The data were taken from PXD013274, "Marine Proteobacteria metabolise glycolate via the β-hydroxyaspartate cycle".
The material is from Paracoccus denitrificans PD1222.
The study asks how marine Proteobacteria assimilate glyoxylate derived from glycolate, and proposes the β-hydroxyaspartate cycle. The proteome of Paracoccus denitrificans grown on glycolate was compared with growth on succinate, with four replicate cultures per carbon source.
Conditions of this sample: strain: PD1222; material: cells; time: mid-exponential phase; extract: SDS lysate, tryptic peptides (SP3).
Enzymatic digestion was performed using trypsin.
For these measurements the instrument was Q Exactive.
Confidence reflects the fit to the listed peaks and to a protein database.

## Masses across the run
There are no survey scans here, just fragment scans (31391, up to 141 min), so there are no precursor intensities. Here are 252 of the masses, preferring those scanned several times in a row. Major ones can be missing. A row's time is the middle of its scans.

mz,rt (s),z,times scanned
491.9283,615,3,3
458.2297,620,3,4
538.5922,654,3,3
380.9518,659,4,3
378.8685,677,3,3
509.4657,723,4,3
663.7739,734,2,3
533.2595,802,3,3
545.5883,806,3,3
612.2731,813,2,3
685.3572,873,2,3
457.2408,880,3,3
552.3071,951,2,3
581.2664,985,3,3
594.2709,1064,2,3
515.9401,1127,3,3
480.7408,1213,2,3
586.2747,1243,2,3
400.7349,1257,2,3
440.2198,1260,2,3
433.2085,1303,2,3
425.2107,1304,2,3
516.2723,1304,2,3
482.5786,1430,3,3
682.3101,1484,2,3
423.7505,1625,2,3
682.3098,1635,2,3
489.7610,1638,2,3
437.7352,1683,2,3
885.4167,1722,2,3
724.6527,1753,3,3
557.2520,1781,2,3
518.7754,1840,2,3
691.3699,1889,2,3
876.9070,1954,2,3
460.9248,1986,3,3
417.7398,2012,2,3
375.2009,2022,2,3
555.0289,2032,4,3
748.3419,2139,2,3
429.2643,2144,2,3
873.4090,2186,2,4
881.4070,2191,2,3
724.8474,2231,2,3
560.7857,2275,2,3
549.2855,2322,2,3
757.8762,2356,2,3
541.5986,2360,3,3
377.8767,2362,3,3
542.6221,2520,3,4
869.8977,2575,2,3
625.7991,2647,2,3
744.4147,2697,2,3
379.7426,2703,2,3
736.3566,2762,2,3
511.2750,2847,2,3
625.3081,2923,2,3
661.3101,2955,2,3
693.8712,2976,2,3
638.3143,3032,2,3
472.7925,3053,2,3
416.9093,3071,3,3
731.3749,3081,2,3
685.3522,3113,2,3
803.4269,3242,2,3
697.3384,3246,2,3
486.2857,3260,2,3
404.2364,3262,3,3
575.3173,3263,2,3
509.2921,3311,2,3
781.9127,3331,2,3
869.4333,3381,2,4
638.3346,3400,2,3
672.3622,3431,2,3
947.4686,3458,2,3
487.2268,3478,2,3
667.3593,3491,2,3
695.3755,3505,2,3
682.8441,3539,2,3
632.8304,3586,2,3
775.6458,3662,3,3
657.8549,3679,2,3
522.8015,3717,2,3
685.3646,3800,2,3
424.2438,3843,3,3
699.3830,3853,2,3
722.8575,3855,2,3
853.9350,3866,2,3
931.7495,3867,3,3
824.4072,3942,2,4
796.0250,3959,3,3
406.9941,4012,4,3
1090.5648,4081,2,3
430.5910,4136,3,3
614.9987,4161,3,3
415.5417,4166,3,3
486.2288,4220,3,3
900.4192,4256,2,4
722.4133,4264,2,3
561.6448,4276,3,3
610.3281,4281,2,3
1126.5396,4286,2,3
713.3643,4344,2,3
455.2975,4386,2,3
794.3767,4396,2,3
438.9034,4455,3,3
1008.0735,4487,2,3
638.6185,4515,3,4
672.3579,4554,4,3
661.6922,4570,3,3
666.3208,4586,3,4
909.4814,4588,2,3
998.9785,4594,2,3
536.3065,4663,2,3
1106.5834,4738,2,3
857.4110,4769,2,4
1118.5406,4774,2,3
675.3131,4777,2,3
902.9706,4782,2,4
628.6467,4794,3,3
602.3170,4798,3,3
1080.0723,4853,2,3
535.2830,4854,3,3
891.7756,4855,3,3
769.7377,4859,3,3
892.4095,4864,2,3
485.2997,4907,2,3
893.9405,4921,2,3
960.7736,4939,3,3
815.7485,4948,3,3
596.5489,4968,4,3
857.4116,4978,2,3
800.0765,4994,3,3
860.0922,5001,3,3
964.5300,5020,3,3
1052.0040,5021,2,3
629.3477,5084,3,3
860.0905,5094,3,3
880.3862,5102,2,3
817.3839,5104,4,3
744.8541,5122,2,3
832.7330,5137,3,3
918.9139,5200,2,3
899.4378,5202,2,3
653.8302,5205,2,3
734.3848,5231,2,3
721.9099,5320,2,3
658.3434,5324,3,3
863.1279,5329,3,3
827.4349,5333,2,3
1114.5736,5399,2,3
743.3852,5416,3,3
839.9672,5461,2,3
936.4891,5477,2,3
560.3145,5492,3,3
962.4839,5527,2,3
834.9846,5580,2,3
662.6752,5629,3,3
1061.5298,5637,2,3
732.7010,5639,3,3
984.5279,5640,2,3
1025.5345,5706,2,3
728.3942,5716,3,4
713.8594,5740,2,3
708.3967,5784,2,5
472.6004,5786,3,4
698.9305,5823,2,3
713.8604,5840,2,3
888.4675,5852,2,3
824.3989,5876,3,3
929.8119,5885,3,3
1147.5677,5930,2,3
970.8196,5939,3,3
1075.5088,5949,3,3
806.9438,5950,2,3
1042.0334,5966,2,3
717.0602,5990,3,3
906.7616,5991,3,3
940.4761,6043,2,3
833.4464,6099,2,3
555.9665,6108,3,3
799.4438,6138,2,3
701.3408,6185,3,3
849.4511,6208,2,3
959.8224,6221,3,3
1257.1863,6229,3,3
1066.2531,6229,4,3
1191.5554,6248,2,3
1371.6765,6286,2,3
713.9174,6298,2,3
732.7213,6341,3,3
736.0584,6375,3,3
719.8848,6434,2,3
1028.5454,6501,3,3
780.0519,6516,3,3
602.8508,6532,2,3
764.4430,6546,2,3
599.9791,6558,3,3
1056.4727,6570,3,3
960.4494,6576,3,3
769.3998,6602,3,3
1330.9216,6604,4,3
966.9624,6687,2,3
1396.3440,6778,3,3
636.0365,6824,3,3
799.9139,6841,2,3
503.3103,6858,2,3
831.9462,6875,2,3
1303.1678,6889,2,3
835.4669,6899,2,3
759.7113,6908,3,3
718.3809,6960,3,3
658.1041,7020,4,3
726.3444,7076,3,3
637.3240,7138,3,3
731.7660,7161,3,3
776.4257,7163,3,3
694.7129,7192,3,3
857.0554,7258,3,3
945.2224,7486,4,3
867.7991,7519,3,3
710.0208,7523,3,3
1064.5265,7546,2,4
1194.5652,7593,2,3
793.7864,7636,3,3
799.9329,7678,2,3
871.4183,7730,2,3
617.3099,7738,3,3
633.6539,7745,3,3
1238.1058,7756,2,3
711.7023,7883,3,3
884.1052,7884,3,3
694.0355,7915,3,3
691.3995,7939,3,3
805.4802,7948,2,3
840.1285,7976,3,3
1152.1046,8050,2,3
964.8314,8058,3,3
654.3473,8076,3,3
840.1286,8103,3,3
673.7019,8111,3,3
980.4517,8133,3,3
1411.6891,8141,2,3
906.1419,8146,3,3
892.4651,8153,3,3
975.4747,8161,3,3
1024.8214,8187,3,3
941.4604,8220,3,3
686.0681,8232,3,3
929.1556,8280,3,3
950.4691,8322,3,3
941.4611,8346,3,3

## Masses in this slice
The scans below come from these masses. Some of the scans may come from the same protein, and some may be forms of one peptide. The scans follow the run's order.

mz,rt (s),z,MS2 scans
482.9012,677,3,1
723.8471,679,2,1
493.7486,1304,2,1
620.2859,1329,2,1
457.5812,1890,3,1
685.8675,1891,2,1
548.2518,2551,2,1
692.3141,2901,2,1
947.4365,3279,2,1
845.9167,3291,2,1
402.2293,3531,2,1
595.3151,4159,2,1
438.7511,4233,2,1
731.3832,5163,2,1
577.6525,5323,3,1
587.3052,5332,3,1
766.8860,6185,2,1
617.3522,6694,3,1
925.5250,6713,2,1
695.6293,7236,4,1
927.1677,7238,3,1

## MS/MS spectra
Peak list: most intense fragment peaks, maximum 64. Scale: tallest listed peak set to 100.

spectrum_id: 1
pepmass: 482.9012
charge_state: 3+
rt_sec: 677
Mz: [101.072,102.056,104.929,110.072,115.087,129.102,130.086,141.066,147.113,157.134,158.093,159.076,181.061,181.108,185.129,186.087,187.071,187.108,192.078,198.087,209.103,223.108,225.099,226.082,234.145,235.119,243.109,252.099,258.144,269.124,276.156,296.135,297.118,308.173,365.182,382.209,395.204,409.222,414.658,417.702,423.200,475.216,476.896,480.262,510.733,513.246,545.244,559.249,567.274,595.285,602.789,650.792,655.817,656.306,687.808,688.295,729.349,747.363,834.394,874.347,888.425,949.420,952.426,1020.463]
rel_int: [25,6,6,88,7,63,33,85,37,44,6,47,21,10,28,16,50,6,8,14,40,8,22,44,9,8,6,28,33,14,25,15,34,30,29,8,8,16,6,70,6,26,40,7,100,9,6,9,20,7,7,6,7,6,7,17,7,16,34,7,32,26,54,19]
Peptide: QNALADSGEREEK
Probability: 0.99
Fragment ions: [(147.113, "y(1)"), (276.156, "y(2)"), (747.363, "y(6)"), (834.394, "y(7)"), (417.702, "y(7)²⁺"), (949.420, "y(8)"), (475.216, "y(8)²⁺"), (1020.463, "y(9)"), (510.733, "y(9)²⁺"), (567.274, "y(10)²⁺"), (602.789, "y(11)²⁺"), (243.109, "b(2)"), (650.792, "b(12)²⁺"), (129.102, "y(1)-H2O"), (130.086, "y(1)-NH3"), (258.144, "y(2)-H2O"), (729.349, "y(6)-H2O"), (365.182, "y(6)-H2O²⁺"), (225.099, "b(2)-H2O"), (226.082, "b(2)-NH3"), (296.135, "b(3)-H2O"), (297.118, "b(3)-NH3"), (409.222, "b(4)-H2O"), (480.262, "b(5)-H2O"), (595.285, "b(6)-H2O"), (101.072, "a(1)"), (476.896, "precursor-H2O³⁺"), (157.134, "internal-AL-CO"), (158.093, "internal-NA-CO"), (159.076, "internal-AD-CO"), (185.129, "internal-AL"), (186.087, "internal-NA"), (187.071, "internal-AD"), (102.056, "imm(E)")]

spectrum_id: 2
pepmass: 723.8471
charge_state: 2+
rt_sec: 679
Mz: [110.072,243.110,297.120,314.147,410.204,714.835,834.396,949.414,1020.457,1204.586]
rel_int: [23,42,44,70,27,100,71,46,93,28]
Same neutral mass as scan 1, at another charge and at about the same time. Shared peaks include that scan's b(2), y(7), y(8) and y(9).
Peptide: QNALADSGEREEK
Probability: 0.90
Fragment ions: [(834.396, "y(7)"), (949.414, "y(8)"), (1020.457, "y(9)"), (1204.586, "y(11)"), (243.110, "b(2)"), (314.147, "b(3)"), (297.120, "b(3)-NH3"), (410.204, "b(4)-NH3"), (714.835, "precursor-H2O²⁺")]

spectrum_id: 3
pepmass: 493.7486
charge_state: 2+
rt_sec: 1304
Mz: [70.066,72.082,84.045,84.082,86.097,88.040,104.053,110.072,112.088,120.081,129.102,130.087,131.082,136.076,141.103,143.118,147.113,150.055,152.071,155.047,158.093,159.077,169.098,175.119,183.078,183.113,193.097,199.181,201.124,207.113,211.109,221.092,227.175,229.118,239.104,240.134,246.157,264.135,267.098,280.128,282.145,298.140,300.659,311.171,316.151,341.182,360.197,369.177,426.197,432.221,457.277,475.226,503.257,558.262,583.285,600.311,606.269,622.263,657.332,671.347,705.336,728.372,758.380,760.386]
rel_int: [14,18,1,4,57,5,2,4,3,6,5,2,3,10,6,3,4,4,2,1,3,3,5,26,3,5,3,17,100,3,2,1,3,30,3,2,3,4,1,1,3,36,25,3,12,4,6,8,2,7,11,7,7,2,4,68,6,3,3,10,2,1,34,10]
Peptide: DLSAPAAADR
Probability: 0.99
Fragment ions: [(175.119, "y(1)"), (432.221, "y(4)"), (503.257, "y(5)"), (600.311, "y(6)"), (300.659, "y(6)²⁺"), (671.347, "y(7)"), (758.380, "y(8)"), (229.118, "b(2)"), (316.151, "b(3)"), (158.093, "y(1)-NH3"), (583.285, "y(6)-NH3"), (211.109, "b(2)-H2O"), (298.140, "b(3)-H2O"), (369.177, "b(4)-H2O"), (88.040, "a(1)"), (201.124, "a(2)"), (131.082, "internal-SA-CO"), (141.103, "internal-AP-CO"), (159.077, "internal-SA"), (169.098, "internal-AP"), (240.134, "internal-APA"), (311.171, "internal-APAA"), (426.197, "internal-PAAAD"), (70.066, "imm(P)"), (86.097, "imm(L/I)"), (112.088, "imm(R-NH3)")]

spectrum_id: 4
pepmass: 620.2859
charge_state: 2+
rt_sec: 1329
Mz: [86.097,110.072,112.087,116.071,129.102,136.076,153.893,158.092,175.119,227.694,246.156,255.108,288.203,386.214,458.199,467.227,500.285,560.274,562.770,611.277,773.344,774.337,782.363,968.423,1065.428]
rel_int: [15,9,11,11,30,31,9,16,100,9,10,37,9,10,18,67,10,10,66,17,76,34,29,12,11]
Peptide: DRADLSDYER
Probability: 0.99
Fragment ions: [(175.119, "y(1)"), (467.227, "y(3)"), (782.363, "y(6)"), (968.423, "y(8)"), (562.770, "y(9)²⁺"), (458.199, "b(4)"), (773.344, "b(7)"), (1065.428, "b(9)"), (158.092, "y(1)-NH3"), (255.108, "b(2)-NH3"), (611.277, "precursor-H2O²⁺"), (86.097, "imm(L/I)"), (112.087, "imm(R-NH3)"), (136.076, "imm(Y)")]

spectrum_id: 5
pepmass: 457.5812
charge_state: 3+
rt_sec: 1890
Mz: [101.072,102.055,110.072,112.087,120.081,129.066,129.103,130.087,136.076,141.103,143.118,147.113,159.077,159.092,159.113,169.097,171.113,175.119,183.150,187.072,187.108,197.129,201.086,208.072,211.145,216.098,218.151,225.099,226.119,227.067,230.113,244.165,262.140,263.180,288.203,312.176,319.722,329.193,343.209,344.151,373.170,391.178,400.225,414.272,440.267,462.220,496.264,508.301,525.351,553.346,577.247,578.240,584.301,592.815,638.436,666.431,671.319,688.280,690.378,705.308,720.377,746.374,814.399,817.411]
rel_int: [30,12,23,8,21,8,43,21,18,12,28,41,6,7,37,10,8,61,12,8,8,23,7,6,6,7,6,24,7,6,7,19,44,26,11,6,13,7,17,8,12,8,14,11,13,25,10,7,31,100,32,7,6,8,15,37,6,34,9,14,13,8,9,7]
Peptide: SVRPLLQDAEDK
Probability: 0.99
Fragment ions: [(147.113, "y(1)"), (262.140, "y(2)"), (462.220, "y(4)"), (577.247, "y(5)"), (705.308, "y(6)"), (592.815, "y(10)²⁺"), (187.108, "b(2)"), (343.209, "b(3)"), (440.267, "b(4)"), (553.346, "b(5)"), (666.431, "b(6)"), (129.103, "y(1)-H2O"), (130.087, "y(1)-NH3"), (373.170, "y(3)-H2O"), (688.280, "y(6)-NH3"), (344.151, "y(6)-H2O²⁺"), (584.301, "y(10)-NH3²⁺"), (169.097, "b(2)-H2O"), (159.113, "a(2)"), (525.351, "a(5)"), (638.436, "a(6)"), (159.077, "internal-DA-CO"), (183.150, "internal-PL-CO"), (187.072, "internal-DA"), (201.086, "internal-AE"), (211.145, "internal-PL"), (101.072, "imm(Q)"), (102.055, "imm(E)"), (112.087, "imm(R-NH3)")]

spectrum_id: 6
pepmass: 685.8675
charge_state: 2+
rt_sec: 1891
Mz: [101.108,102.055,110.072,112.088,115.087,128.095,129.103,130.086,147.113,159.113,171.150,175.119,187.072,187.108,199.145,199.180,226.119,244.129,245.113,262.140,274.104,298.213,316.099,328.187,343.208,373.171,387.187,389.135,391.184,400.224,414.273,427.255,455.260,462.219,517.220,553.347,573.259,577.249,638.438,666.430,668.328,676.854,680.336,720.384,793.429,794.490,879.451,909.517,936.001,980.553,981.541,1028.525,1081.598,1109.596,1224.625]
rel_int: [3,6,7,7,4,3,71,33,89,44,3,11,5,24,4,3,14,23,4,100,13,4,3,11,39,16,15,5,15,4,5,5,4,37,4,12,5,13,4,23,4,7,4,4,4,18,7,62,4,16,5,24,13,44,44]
The same neutral mass as scan 5, in a different charge state and at about the same time. The peaks in common include that scan's b(2), b(3), b(5), b(6), y(1), y(2), y(4) and y(5).
Peptide: SVRPLLQDAEDK
Probability: 0.99
Fragment ions: [(147.113, "y(1)"), (262.140, "y(2)"), (391.184, "y(3)"), (462.219, "y(4)"), (577.249, "y(5)"), (1028.525, "y(9)"), (187.108, "b(2)"), (343.208, "b(3)"), (553.347, "b(5)"), (666.430, "b(6)"), (794.490, "b(7)"), (909.517, "b(8)"), (455.260, "b(8)²⁺"), (980.553, "b(9)"), (1109.596, "b(10)"), (1224.625, "b(11)"), (129.103, "y(1)-H2O"), (130.086, "y(1)-NH3"), (244.129, "y(2)-H2O"), (245.113, "y(2)-NH3"), (373.171, "y(3)-H2O"), (159.113, "a(2)"), (638.438, "a(6)"), (1081.598, "a(10)"), (187.072, "internal-DA"), (101.108, "imm(K)"), (102.055, "imm(E)"), (112.088, "imm(R-NH3)")]

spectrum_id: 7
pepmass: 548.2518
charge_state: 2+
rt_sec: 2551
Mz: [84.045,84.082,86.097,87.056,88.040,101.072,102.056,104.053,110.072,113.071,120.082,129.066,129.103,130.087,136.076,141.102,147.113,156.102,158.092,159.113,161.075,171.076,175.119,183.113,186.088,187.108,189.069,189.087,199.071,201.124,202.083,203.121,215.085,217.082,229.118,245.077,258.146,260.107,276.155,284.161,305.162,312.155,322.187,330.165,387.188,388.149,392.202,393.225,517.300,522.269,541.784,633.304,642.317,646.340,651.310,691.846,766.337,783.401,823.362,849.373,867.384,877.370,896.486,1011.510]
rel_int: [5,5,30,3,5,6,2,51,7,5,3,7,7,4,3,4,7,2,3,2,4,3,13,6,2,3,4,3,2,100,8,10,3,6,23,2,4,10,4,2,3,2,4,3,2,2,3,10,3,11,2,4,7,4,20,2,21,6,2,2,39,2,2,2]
Peptide: DLTDEEAFR
Probability: 0.99
Fragment ions: [(175.119, "y(1)"), (322.187, "y(2)"), (393.225, "y(3)"), (522.269, "y(4)"), (651.310, "y(5)"), (766.337, "y(6)"), (867.384, "y(7)"), (229.118, "b(2)"), (330.165, "b(3)"), (158.092, "y(1)-NH3"), (305.162, "y(2)-NH3"), (633.304, "y(5)-H2O"), (849.373, "y(7)-H2O"), (312.155, "b(3)-H2O"), (88.040, "a(1)"), (201.124, "a(2)"), (189.087, "internal-TD-CO"), (199.071, "internal-TD-H2O"), (217.082, "internal-TD"), (245.077, "internal-DE"), (84.045, "imm(E-H2O)"), (86.097, "imm(L/I)"), (102.056, "imm(E)"), (120.082, "imm(F)")]
Probably co-isolated: AGMVSNADLHELQEK/3 at m/z 547.94, with b(2) 129.066, y(1) 147.113, b(3) 260.107, y(2) 276.155, y(4) 517.300, y(5) 646.340, y(6) 783.401, y(7) 896.486, y(8) 1011.510

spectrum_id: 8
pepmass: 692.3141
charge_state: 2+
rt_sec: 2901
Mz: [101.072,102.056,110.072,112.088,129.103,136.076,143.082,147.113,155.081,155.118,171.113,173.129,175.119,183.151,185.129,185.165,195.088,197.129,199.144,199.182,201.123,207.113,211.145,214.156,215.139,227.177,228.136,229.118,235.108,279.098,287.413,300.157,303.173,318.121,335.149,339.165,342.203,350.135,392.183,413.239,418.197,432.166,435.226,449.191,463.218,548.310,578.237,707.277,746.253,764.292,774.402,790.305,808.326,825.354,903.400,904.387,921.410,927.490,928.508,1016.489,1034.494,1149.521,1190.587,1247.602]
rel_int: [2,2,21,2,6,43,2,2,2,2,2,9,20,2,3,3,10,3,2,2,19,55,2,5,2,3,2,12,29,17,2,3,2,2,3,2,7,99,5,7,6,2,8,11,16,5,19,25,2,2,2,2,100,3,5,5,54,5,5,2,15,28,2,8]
Peptide: AYDLLTEENC[Carbamidomethyl]R
Probability: 0.99
Fragment ions: [(175.119, "y(1)"), (335.149, "y(2)"), (449.191, "y(3)"), (578.237, "y(4)"), (707.277, "y(5)"), (808.326, "y(6)"), (921.410, "y(7)"), (1034.494, "y(8)"), (1149.521, "y(9)"), (235.108, "b(2)"), (350.135, "b(3)"), (463.218, "b(4)"), (318.121, "y(2)-NH3"), (432.166, "y(3)-NH3"), (903.400, "y(7)-H2O"), (904.387, "y(7)-NH3"), (1016.489, "y(8)-H2O"), (207.113, "a(2)"), (435.226, "a(4)"), (197.129, "internal-LT-H2O"), (199.182, "internal-LL-CO"), (201.123, "internal-DL-CO"), (215.139, "internal-LT"), (227.177, "internal-LL"), (229.118, "internal-DL"), (279.098, "internal-YD"), (342.203, "internal-DLL"), (392.183, "internal-YDL"), (102.056, "imm(E)"), (112.088, "imm(R-NH3)"), (136.076, "imm(Y)")]

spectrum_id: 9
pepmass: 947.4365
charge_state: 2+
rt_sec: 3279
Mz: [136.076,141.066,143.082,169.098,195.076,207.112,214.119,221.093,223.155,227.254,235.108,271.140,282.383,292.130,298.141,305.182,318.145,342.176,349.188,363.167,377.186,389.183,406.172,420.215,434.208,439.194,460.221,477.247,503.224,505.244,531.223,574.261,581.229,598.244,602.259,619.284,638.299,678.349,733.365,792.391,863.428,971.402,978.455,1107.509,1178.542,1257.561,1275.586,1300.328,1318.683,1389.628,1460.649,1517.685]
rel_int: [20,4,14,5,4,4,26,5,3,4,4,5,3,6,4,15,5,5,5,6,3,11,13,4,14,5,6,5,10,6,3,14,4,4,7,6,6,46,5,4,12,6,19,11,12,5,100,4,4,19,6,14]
Peptide: AAAYGANPAEDANPFEGTK
Probability: 0.99
Fragment ions: [(305.182, "y(3)"), (678.349, "y(6)"), (792.391, "y(7)"), (863.428, "y(8)"), (978.455, "y(9)"), (1107.509, "y(10)"), (1178.542, "y(11)"), (1275.586, "y(12)"), (638.299, "y(12)²⁺"), (1389.628, "y(13)"), (1517.685, "y(15)"), (143.082, "b(2)"), (214.119, "b(3)"), (377.186, "b(4)"), (434.208, "b(5)"), (505.244, "b(6)"), (619.284, "b(7)"), (1460.649, "b(15)"), (1257.561, "y(12)-H2O"), (602.259, "b(7)-NH3"), (349.188, "a(4)"), (477.247, "a(6)"), (169.098, "internal-PA"), (207.112, "internal-AY-CO"), (221.093, "internal-YG"), (235.108, "internal-AY"), (292.130, "internal-AYG"), (298.141, "internal-PAE"), (363.167, "internal-AAYG"), (406.172, "internal-YGAN"), (136.076, "imm(Y)")]

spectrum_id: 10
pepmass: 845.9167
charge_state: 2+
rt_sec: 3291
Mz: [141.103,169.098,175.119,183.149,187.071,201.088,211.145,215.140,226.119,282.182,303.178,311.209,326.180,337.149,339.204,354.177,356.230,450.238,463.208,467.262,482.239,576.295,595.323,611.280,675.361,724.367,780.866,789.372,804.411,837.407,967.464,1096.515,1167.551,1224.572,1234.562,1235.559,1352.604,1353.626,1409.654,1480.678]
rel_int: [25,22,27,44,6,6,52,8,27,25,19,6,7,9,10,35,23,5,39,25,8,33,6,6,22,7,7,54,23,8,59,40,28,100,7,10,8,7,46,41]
Peptide: LPAGQGAEYEVIC[Carbamidomethyl]GAR
Probability: 0.99
Fragment ions: [(175.119, "y(1)"), (303.178, "y(3)"), (463.208, "y(4)"), (576.295, "y(5)"), (675.361, "y(6)"), (804.411, "y(7)"), (967.464, "y(8)"), (1096.515, "y(9)"), (1167.551, "y(10)"), (1224.572, "y(11)"), (1409.654, "y(13)"), (1480.678, "y(14)"), (789.372, "y(15)²⁺"), (211.145, "b(2)"), (282.182, "b(3)"), (339.204, "b(4)"), (467.262, "b(5)"), (595.323, "b(7)"), (724.367, "b(8)"), (780.866, "y(15)-NH3²⁺"), (450.238, "b(5)-NH3"), (183.149, "a(2)"), (311.209, "a(4)"), (837.407, "precursor-NH3²⁺"), (141.103, "internal-PA-CO"), (169.098, "internal-PA"), (201.088, "internal-AE"), (226.119, "internal-PAG"), (354.177, "internal-PAGQ"), (482.239, "internal-PAGQGA")]

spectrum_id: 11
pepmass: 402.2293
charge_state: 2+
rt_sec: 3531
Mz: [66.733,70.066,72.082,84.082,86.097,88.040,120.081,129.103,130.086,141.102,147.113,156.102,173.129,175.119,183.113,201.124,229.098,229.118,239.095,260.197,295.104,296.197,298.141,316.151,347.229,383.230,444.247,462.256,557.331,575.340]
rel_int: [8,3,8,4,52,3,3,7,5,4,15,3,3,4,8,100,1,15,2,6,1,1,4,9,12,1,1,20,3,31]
Peptide: DLIDSLK
Probability: 0.85
Alternatives: other [0.15]
Fragment ions: [(147.113, "y(1)"), (260.197, "y(2)"), (347.229, "y(3)"), (462.256, "y(4)"), (575.340, "y(5)"), (229.118, "b(2)"), (129.103, "y(1)-H2O"), (130.086, "y(1)-NH3"), (444.247, "y(4)-H2O"), (557.331, "y(5)-H2O"), (88.040, "a(1)"), (201.124, "a(2)"), (298.141, "internal-IDS-H2O"), (316.151, "internal-IDS"), (84.082, "imm(K-NH3)"), (86.097, "imm(L/I)")]

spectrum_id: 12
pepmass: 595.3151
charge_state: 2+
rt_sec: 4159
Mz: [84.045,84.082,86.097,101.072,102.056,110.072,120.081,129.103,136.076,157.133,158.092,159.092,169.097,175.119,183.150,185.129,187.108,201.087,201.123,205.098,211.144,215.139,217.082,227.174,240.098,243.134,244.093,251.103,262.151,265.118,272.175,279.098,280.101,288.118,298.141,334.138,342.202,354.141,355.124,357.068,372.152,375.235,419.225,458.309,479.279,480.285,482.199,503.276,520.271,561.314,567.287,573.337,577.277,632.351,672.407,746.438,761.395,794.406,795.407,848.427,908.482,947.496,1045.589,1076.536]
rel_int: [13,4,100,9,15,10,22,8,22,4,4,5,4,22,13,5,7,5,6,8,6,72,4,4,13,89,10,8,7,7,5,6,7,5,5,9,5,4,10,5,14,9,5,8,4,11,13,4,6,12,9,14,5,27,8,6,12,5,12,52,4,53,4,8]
Peptide: LEVSEAWLSR
Probability: 0.99
Fragment ions: [(175.119, "y(1)"), (262.151, "y(2)"), (375.235, "y(3)"), (561.314, "y(4)"), (632.351, "y(5)"), (761.395, "y(6)"), (848.427, "y(7)"), (947.496, "y(8)"), (1076.536, "y(9)"), (243.134, "b(2)"), (342.202, "b(3)"), (158.092, "y(1)-NH3"), (215.139, "a(2)"), (169.097, "internal-VS-H2O"), (187.108, "internal-VS"), (201.087, "internal-EA"), (201.123, "internal-LS"), (217.082, "internal-SE"), (288.118, "internal-SEA"), (84.045, "imm(E-H2O)"), (86.097, "imm(L/I)"), (102.056, "imm(E)"), (159.092, "imm(W)")]

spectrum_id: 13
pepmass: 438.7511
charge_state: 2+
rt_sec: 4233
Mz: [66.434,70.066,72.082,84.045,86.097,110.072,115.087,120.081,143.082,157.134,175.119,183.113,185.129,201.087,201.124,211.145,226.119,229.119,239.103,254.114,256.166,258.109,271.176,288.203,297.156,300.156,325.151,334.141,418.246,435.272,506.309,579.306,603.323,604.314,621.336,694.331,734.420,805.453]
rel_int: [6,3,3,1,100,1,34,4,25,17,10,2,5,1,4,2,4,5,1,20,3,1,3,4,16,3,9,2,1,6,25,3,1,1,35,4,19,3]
Peptide: AALDAFLR
Probability: 0.99
Fragment ions: [(175.119, "y(1)"), (288.203, "y(2)"), (435.272, "y(3)"), (506.309, "y(4)"), (621.336, "y(5)"), (734.420, "y(6)"), (805.453, "y(7)"), (143.082, "b(2)"), (256.166, "b(3)"), (271.176, "y(2)-NH3"), (418.246, "y(3)-NH3"), (603.323, "y(5)-H2O"), (604.314, "y(5)-NH3"), (115.087, "a(2)"), (157.134, "internal-AL-CO"), (185.129, "internal-AL"), (201.124, "internal-LD-CO"), (229.119, "internal-LD"), (300.156, "internal-ALD"), (334.141, "internal-DAF"), (86.097, "imm(L/I)"), (120.081, "imm(F)")]

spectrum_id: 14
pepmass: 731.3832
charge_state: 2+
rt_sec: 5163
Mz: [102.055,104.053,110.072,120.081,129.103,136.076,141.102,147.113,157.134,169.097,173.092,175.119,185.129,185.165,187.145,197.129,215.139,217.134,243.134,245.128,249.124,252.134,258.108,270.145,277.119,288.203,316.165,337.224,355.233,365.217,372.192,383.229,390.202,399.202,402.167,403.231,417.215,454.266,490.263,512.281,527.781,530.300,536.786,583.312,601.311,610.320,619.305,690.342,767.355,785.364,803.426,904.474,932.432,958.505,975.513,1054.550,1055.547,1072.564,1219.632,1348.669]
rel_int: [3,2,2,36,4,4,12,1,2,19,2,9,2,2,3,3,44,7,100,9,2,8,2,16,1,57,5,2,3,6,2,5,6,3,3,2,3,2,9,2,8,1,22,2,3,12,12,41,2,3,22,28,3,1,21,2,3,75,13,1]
Peptide: LEFPATIAESDLR
Probability: 0.99
Fragment ions: [(175.119, "y(1)"), (288.203, "y(2)"), (403.231, "y(3)"), (490.263, "y(4)"), (619.305, "y(5)"), (690.342, "y(6)"), (803.426, "y(7)"), (904.474, "y(8)"), (975.513, "y(9)"), (1072.564, "y(10)"), (536.786, "y(10)²⁺"), (1219.632, "y(11)"), (610.320, "y(11)²⁺"), (1348.669, "y(12)"), (243.134, "b(2)"), (390.202, "b(3)"), (1054.550, "y(10)-H2O"), (1055.547, "y(10)-NH3"), (527.781, "y(10)-H2O²⁺"), (601.311, "y(11)-H2O²⁺"), (372.192, "b(3)-H2O"), (215.139, "a(2)"), (141.102, "internal-PA-CO"), (157.134, "internal-IA-CO"), (169.097, "internal-PA"), (173.092, "internal-AT"), (185.129, "internal-IA"), (217.134, "internal-FP-CO"), (245.128, "internal-FP"), (249.124, "internal-EF-CO"), (252.134, "internal-PAT-H2O"), (270.145, "internal-PAT"), (277.119, "internal-EF"), (316.165, "internal-FPA"), (383.229, "internal-PATI"), (417.215, "internal-FPAT"), (454.266, "internal-PATIA"), (583.312, "internal-PATIAE"), (102.055, "imm(E)"), (120.081, "imm(F)")]

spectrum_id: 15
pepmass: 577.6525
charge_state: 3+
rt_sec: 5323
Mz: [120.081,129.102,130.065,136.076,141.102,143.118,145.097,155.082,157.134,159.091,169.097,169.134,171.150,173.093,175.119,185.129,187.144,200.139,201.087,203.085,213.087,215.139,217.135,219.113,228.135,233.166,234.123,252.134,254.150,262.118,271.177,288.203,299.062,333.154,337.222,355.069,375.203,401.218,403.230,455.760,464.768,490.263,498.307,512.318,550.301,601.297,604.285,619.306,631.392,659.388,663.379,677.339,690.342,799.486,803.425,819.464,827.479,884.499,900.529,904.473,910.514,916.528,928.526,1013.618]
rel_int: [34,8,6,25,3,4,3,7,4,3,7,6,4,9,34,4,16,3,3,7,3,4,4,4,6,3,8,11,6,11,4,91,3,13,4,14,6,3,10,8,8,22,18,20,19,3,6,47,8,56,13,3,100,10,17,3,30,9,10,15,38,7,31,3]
Relative to scan 14, this peptide measures about 269.18 Da heavier. Recurring here: that scan's y(1), y(2), y(3), y(4), y(5), y(6), y(7) and y(8). Moved by the same mass: that scan's b(2) to 512.318 (b(4) here), b(3) to 659.388 (b(5) here).
Peptide: IRLEFPATIAESDLR
Probability: 0.99
Fragment ions: [(175.119, "y(1)"), (288.203, "y(2)"), (403.230, "y(3)"), (490.263, "y(4)"), (619.306, "y(5)"), (690.342, "y(6)"), (803.425, "y(7)"), (904.473, "y(8)"), (512.318, "b(4)"), (659.388, "b(5)"), (827.479, "b(7)"), (928.526, "b(8)"), (464.768, "b(8)²⁺"), (271.177, "y(2)-NH3"), (601.297, "y(5)-H2O"), (910.514, "b(8)-H2O"), (455.760, "b(8)-H2O²⁺"), (631.392, "a(5)"), (799.486, "a(7)"), (900.529, "a(8)"), (141.102, "internal-PA-CO"), (145.097, "internal-AT-CO"), (155.082, "internal-AT-H2O"), (157.134, "internal-IA-CO"), (169.097, "internal-PA"), (173.093, "internal-AT"), (185.129, "internal-IA"), (187.144, "internal-TI-CO"), (201.087, "internal-AE"), (215.139, "internal-TI"), (120.081, "imm(F)")]

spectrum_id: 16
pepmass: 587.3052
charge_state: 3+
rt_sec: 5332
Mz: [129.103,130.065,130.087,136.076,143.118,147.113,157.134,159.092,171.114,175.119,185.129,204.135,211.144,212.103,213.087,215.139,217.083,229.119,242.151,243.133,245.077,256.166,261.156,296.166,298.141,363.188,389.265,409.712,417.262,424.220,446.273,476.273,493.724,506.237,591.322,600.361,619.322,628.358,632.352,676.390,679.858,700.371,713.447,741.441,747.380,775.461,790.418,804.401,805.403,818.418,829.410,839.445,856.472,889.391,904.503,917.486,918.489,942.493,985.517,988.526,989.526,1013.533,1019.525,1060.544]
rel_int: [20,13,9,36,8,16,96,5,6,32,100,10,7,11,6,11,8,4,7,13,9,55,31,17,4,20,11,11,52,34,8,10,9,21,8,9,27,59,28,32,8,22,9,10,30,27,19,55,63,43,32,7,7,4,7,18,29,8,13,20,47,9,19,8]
Peptide: ARDYLQALELYYGGK
Probability: 0.99
Fragment ions: [(147.113, "y(1)"), (204.135, "y(2)"), (261.156, "y(3)"), (424.220, "y(4)"), (700.371, "y(6)"), (829.410, "y(7)"), (942.493, "y(8)"), (1013.533, "y(9)"), (506.237, "b(4)"), (619.322, "b(5)"), (747.380, "b(6)"), (818.418, "b(7)"), (409.712, "b(7)²⁺"), (1060.544, "b(9)"), (129.103, "y(1)-H2O"), (130.087, "y(1)-NH3"), (591.322, "a(5)"), (790.418, "a(7)"), (136.076, "imm(Y)")]
Probably co-isolated: RFLPNLNEVSLLSEK/3 at m/z 587.00, with y(3) 363.188, b(3) 417.262, y(4) 476.273, b(5) 628.358, y(6) 676.390, b(6) 741.441, y(7) 775.461, y(8) 904.503

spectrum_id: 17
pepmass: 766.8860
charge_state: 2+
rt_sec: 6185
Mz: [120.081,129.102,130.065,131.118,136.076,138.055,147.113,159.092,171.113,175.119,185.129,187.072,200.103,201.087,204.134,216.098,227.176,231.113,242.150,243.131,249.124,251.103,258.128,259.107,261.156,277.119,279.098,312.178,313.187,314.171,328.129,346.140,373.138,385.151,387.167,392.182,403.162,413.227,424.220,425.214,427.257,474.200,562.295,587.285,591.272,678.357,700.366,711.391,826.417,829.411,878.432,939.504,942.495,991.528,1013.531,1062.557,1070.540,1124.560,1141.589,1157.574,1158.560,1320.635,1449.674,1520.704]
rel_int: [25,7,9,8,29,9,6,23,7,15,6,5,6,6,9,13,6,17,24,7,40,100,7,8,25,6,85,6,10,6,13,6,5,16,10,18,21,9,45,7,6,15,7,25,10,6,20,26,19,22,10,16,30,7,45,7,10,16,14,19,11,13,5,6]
Relative to scan 16, this peptide measures about 227.14 Da lighter. The peaks in common include scan 16's y(1), y(2), y(3), y(4), y(6), y(7), y(8) and y(9). Moved by the same mass: scan 16's b(4) to 279.098 (b(2) here), b(5) to 392.182 (b(3) here), b(7) to 591.272 (b(5) here).
Peptide: DYLQALELYYGGK
Probability: 0.99
Fragment ions: [(147.113, "y(1)"), (204.134, "y(2)"), (261.156, "y(3)"), (424.220, "y(4)"), (587.285, "y(5)"), (700.366, "y(6)"), (829.411, "y(7)"), (942.495, "y(8)"), (1013.531, "y(9)"), (1141.589, "y(10)"), (279.098, "b(2)"), (392.182, "b(3)"), (591.272, "b(5)"), (129.102, "y(1)-H2O"), (1124.560, "y(10)-NH3"), (562.295, "y(10)-H2O²⁺"), (251.103, "a(2)"), (185.129, "internal-AL"), (200.103, "internal-QA"), (242.150, "internal-LQ"), (313.187, "internal-LQA"), (314.171, "internal-ALE"), (427.257, "internal-ALEL"), (136.076, "imm(Y)")]
Probably co-isolated: EFSGAVWAEYSMLDGQLTHR/3 at m/z 766.36, with y(1) 175.119, b(2) 277.119, y(2) 312.178, y(3) 413.227, y(6) 711.391, y(7) 826.417, y(8) 939.504, y(9) 1070.540, y(10) 1157.574, y(11) 1320.635, y(12) 1449.674

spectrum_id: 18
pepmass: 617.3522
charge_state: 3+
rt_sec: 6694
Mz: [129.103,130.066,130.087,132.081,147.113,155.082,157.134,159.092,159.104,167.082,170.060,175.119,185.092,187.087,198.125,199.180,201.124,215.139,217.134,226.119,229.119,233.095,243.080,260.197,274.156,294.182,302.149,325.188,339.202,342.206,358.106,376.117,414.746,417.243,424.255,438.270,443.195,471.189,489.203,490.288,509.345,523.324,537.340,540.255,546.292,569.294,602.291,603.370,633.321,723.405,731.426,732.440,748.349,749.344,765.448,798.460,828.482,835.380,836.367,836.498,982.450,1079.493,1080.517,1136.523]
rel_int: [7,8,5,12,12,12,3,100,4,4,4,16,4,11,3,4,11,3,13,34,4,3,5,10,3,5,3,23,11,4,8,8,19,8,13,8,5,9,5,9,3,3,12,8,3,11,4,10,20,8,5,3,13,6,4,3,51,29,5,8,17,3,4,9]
Peptide: LPQVVVEAWPQITEIK
Probability: 0.99
Fragment ions: [(147.113, "y(1)"), (260.197, "y(2)"), (490.288, "y(4)"), (603.370, "y(5)"), (731.426, "y(6)"), (828.482, "y(7)"), (414.746, "y(7)²⁺"), (339.202, "b(3)"), (438.270, "b(4)"), (537.340, "b(5)"), (765.448, "b(7)"), (836.498, "b(8)"), (129.103, "y(1)-H2O"), (130.087, "y(1)-NH3"), (509.345, "a(5)"), (325.188, "internal-PQV"), (424.255, "internal-PQVV"), (523.324, "internal-PQVVV"), (569.294, "internal-PQITE"), (159.092, "imm(W)")]
Probably co-isolated: EMDLILGPFSDSELER/3 at m/z 617.63, with y(1) 175.119, b(3) 376.117, y(3) 417.243, b(4) 489.203, y(4) 546.292, y(5) 633.321, y(6) 748.349, y(7) 835.380, y(8) 982.450, y(9) 1079.493, y(10) 1136.523

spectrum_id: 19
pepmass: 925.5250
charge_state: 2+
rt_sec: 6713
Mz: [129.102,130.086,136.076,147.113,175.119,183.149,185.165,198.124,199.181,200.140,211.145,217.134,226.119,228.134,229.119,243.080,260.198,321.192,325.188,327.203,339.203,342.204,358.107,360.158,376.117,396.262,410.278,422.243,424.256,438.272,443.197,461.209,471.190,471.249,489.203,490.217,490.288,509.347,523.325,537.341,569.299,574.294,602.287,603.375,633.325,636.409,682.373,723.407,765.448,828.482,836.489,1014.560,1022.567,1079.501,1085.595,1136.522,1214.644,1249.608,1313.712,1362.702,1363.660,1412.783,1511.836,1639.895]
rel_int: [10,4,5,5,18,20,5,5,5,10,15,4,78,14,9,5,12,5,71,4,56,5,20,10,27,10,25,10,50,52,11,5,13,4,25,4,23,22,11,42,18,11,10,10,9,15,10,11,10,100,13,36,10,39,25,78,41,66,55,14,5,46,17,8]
Same neutral mass as scan 18, in a different charge state and at about the same time. The peaks in common include that scan's b(5), b(7), b(8), y(1), y(2), y(4), y(5) and y(7).
Peptide: LPQVVVEAWPQITEIK
Probability: 0.99
Fragment ions: [(147.113, "y(1)"), (260.198, "y(2)"), (490.288, "y(4)"), (603.375, "y(5)"), (828.482, "y(7)"), (1014.560, "y(8)"), (1085.595, "y(9)"), (1214.644, "y(10)"), (1313.712, "y(11)"), (1412.783, "y(12)"), (1511.836, "y(13)"), (1639.895, "y(14)"), (211.145, "b(2)"), (339.203, "b(3)"), (438.272, "b(4)"), (537.341, "b(5)"), (636.409, "b(6)"), (765.448, "b(7)"), (836.489, "b(8)"), (1022.567, "b(9)"), (129.102, "y(1)-H2O"), (130.086, "y(1)-NH3"), (321.192, "b(3)-H2O"), (183.149, "a(2)"), (410.278, "a(4)"), (509.347, "a(5)"), (198.124, "internal-PQ-CO"), (200.140, "internal-QV-CO"), (226.119, "internal-PQ"), (228.134, "internal-QV"), (229.119, "internal-VE"), (325.188, "internal-PQV"), (327.203, "internal-QVV"), (424.256, "internal-PQVV"), (523.325, "internal-PQVVV")]
Probably co-isolated: EMDLILGPFSDSELER/2 at m/z 925.95, with y(1) 175.119, b(3) 376.117, b(4) 489.203, b(5) 602.287, y(5) 633.325, y(9) 1079.501, y(10) 1136.522, y(11) 1249.608, y(12) 1362.702

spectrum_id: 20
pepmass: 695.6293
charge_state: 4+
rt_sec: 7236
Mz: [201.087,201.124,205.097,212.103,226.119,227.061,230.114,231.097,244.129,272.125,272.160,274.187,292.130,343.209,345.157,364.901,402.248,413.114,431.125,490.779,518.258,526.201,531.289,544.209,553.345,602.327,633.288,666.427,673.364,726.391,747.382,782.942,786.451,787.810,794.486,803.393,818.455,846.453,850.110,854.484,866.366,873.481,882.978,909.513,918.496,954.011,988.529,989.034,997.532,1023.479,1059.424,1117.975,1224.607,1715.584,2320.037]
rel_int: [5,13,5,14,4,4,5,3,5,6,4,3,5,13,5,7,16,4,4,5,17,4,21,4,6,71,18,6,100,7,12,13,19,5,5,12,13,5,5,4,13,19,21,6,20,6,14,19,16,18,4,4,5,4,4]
Relative to scan 5, this peptide measures about 1408.77 Da heavier. Shared peaks include scan 5's b(3), b(5) and b(6).
Peptide: SVRPLLQDAEDKVLAEAASIAAEQVR
Probability: 0.99
Fragment ions: [(274.187, "y(2)"), (402.248, "y(3)"), (531.289, "y(4)"), (602.327, "y(5)"), (673.364, "y(6)"), (786.451, "y(7)"), (873.481, "y(8)"), (343.209, "b(3)"), (553.345, "b(5)"), (666.427, "b(6)"), (794.486, "b(7)"), (909.513, "b(8)"), (490.779, "b(9)²⁺"), (1224.607, "b(11)"), (726.391, "b(13)²⁺"), (782.942, "b(14)²⁺"), (818.455, "b(15)²⁺"), (882.978, "b(16)²⁺"), (918.496, "b(17)²⁺"), (954.011, "b(18)²⁺"), (997.532, "b(19)²⁺"), (988.529, "b(19)-H2O²⁺"), (201.087, "internal-AE"), (201.124, "internal-SI"), (212.103, "internal-AAS-H2O"), (230.114, "internal-AAS"), (244.129, "internal-DK"), (272.125, "internal-AEA"), (272.160, "internal-ASI"), (989.034, "b(19)-H2O²⁺ iso1")]

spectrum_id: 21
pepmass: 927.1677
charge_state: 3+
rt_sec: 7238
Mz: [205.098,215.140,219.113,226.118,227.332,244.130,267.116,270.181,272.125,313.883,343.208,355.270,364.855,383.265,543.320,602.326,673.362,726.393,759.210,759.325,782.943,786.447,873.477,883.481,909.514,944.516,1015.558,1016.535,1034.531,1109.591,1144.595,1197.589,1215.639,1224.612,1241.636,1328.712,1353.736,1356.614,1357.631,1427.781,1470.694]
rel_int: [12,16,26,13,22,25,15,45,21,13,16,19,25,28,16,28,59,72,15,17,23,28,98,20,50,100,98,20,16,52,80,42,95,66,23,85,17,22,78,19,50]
Same neutral mass as scan 20, in a different charge state and at about the same time. Recurring here: that scan's b(8), b(11), b(13)²⁺, b(14)²⁺, y(5), y(6), y(7) and y(8).
Peptide: SVRPLLQDAEDKVLAEAASIAAEQVR
Probability: 0.99
Fragment ions: [(602.326, "y(5)"), (673.362, "y(6)"), (786.447, "y(7)"), (873.477, "y(8)"), (944.516, "y(9)"), (1015.558, "y(10)"), (1144.595, "y(11)"), (1215.639, "y(12)"), (1328.712, "y(13)"), (1427.781, "y(14)"), (343.208, "b(3)"), (909.514, "b(8)"), (1109.591, "b(10)"), (1224.612, "b(11)"), (726.393, "b(13)²⁺"), (782.943, "b(14)²⁺"), (244.130, "internal-DK"), (272.125, "internal-AEA")]

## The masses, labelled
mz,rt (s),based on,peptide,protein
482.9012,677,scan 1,QNALADSGEREEK,ParB-like partition protein (A1BC52)
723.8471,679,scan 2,QNALADSGEREEK,ParB-like partition protein (A1BC52)
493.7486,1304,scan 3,DLSAPAAADR,ParB-like partition protein (A1BC52)
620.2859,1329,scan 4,DRADLSDYER,ParB-like partition protein (A1BC52)
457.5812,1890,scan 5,SVRPLLQDAEDK,ParB-like partition protein (A1BC52)
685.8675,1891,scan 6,SVRPLLQDAEDK,ParB-like partition protein (A1BC52)
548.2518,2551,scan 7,DLTDEEAFR,ParB-like partition protein (A1BC52)
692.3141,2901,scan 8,AYDLLTEENC[Carbamidomethyl]R,ParB-like partition protein (A1BC52)
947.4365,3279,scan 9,AAAYGANPAEDANPFEGTK,ParB-like partition protein (A1BC52)
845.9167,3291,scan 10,LPAGQGAEYEVIC[Carbamidomethyl]GAR,ParB-like partition protein (A1BC52)
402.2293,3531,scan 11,DLIDSLK,ParB-like partition protein (A1BC52)
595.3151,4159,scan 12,LEVSEAWLSR,ParB-like partition protein (A1BC52)
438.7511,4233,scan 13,AALDAFLR,ParB-like partition protein (A1BC52)
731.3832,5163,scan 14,LEFPATIAESDLR,ParB-like partition protein (A1BC52)
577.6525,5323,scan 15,IRLEFPATIAESDLR,ParB-like partition protein (A1BC52)
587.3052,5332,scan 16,ARDYLQALELYYGGK,ParB-like partition protein (A1BC52)
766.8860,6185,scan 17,DYLQALELYYGGK,ParB-like partition protein (A1BC52)
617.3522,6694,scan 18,LPQVVVEAWPQITEIK,ParB-like partition protein (A1BC52)
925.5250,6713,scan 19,LPQVVVEAWPQITEIK,ParB-like partition protein (A1BC52)
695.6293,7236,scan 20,SVRPLLQDAEDKVLAEAASIAAEQVR,ParB-like partition protein (A1BC52)
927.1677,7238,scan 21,SVRPLLQDAEDKVLAEAASIAAEQVR,ParB-like partition protein (A1BC52)

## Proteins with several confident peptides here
- Scans 1, 2, 3, 4, 5, 6, 7, 8, 9, 10, 11, 12, 13, 14, 15, 16, 17, 18, 19, 20 and 21: 17 peptides of ParB-like partition protein (Pden_5036, A1BC52). These scans cover residues 15-24, 33-45, 64-81, 95-110, 134-142, 150-174, 182-191, 198-213, 219-244, 264-282 and 294-316 of its 321 residues.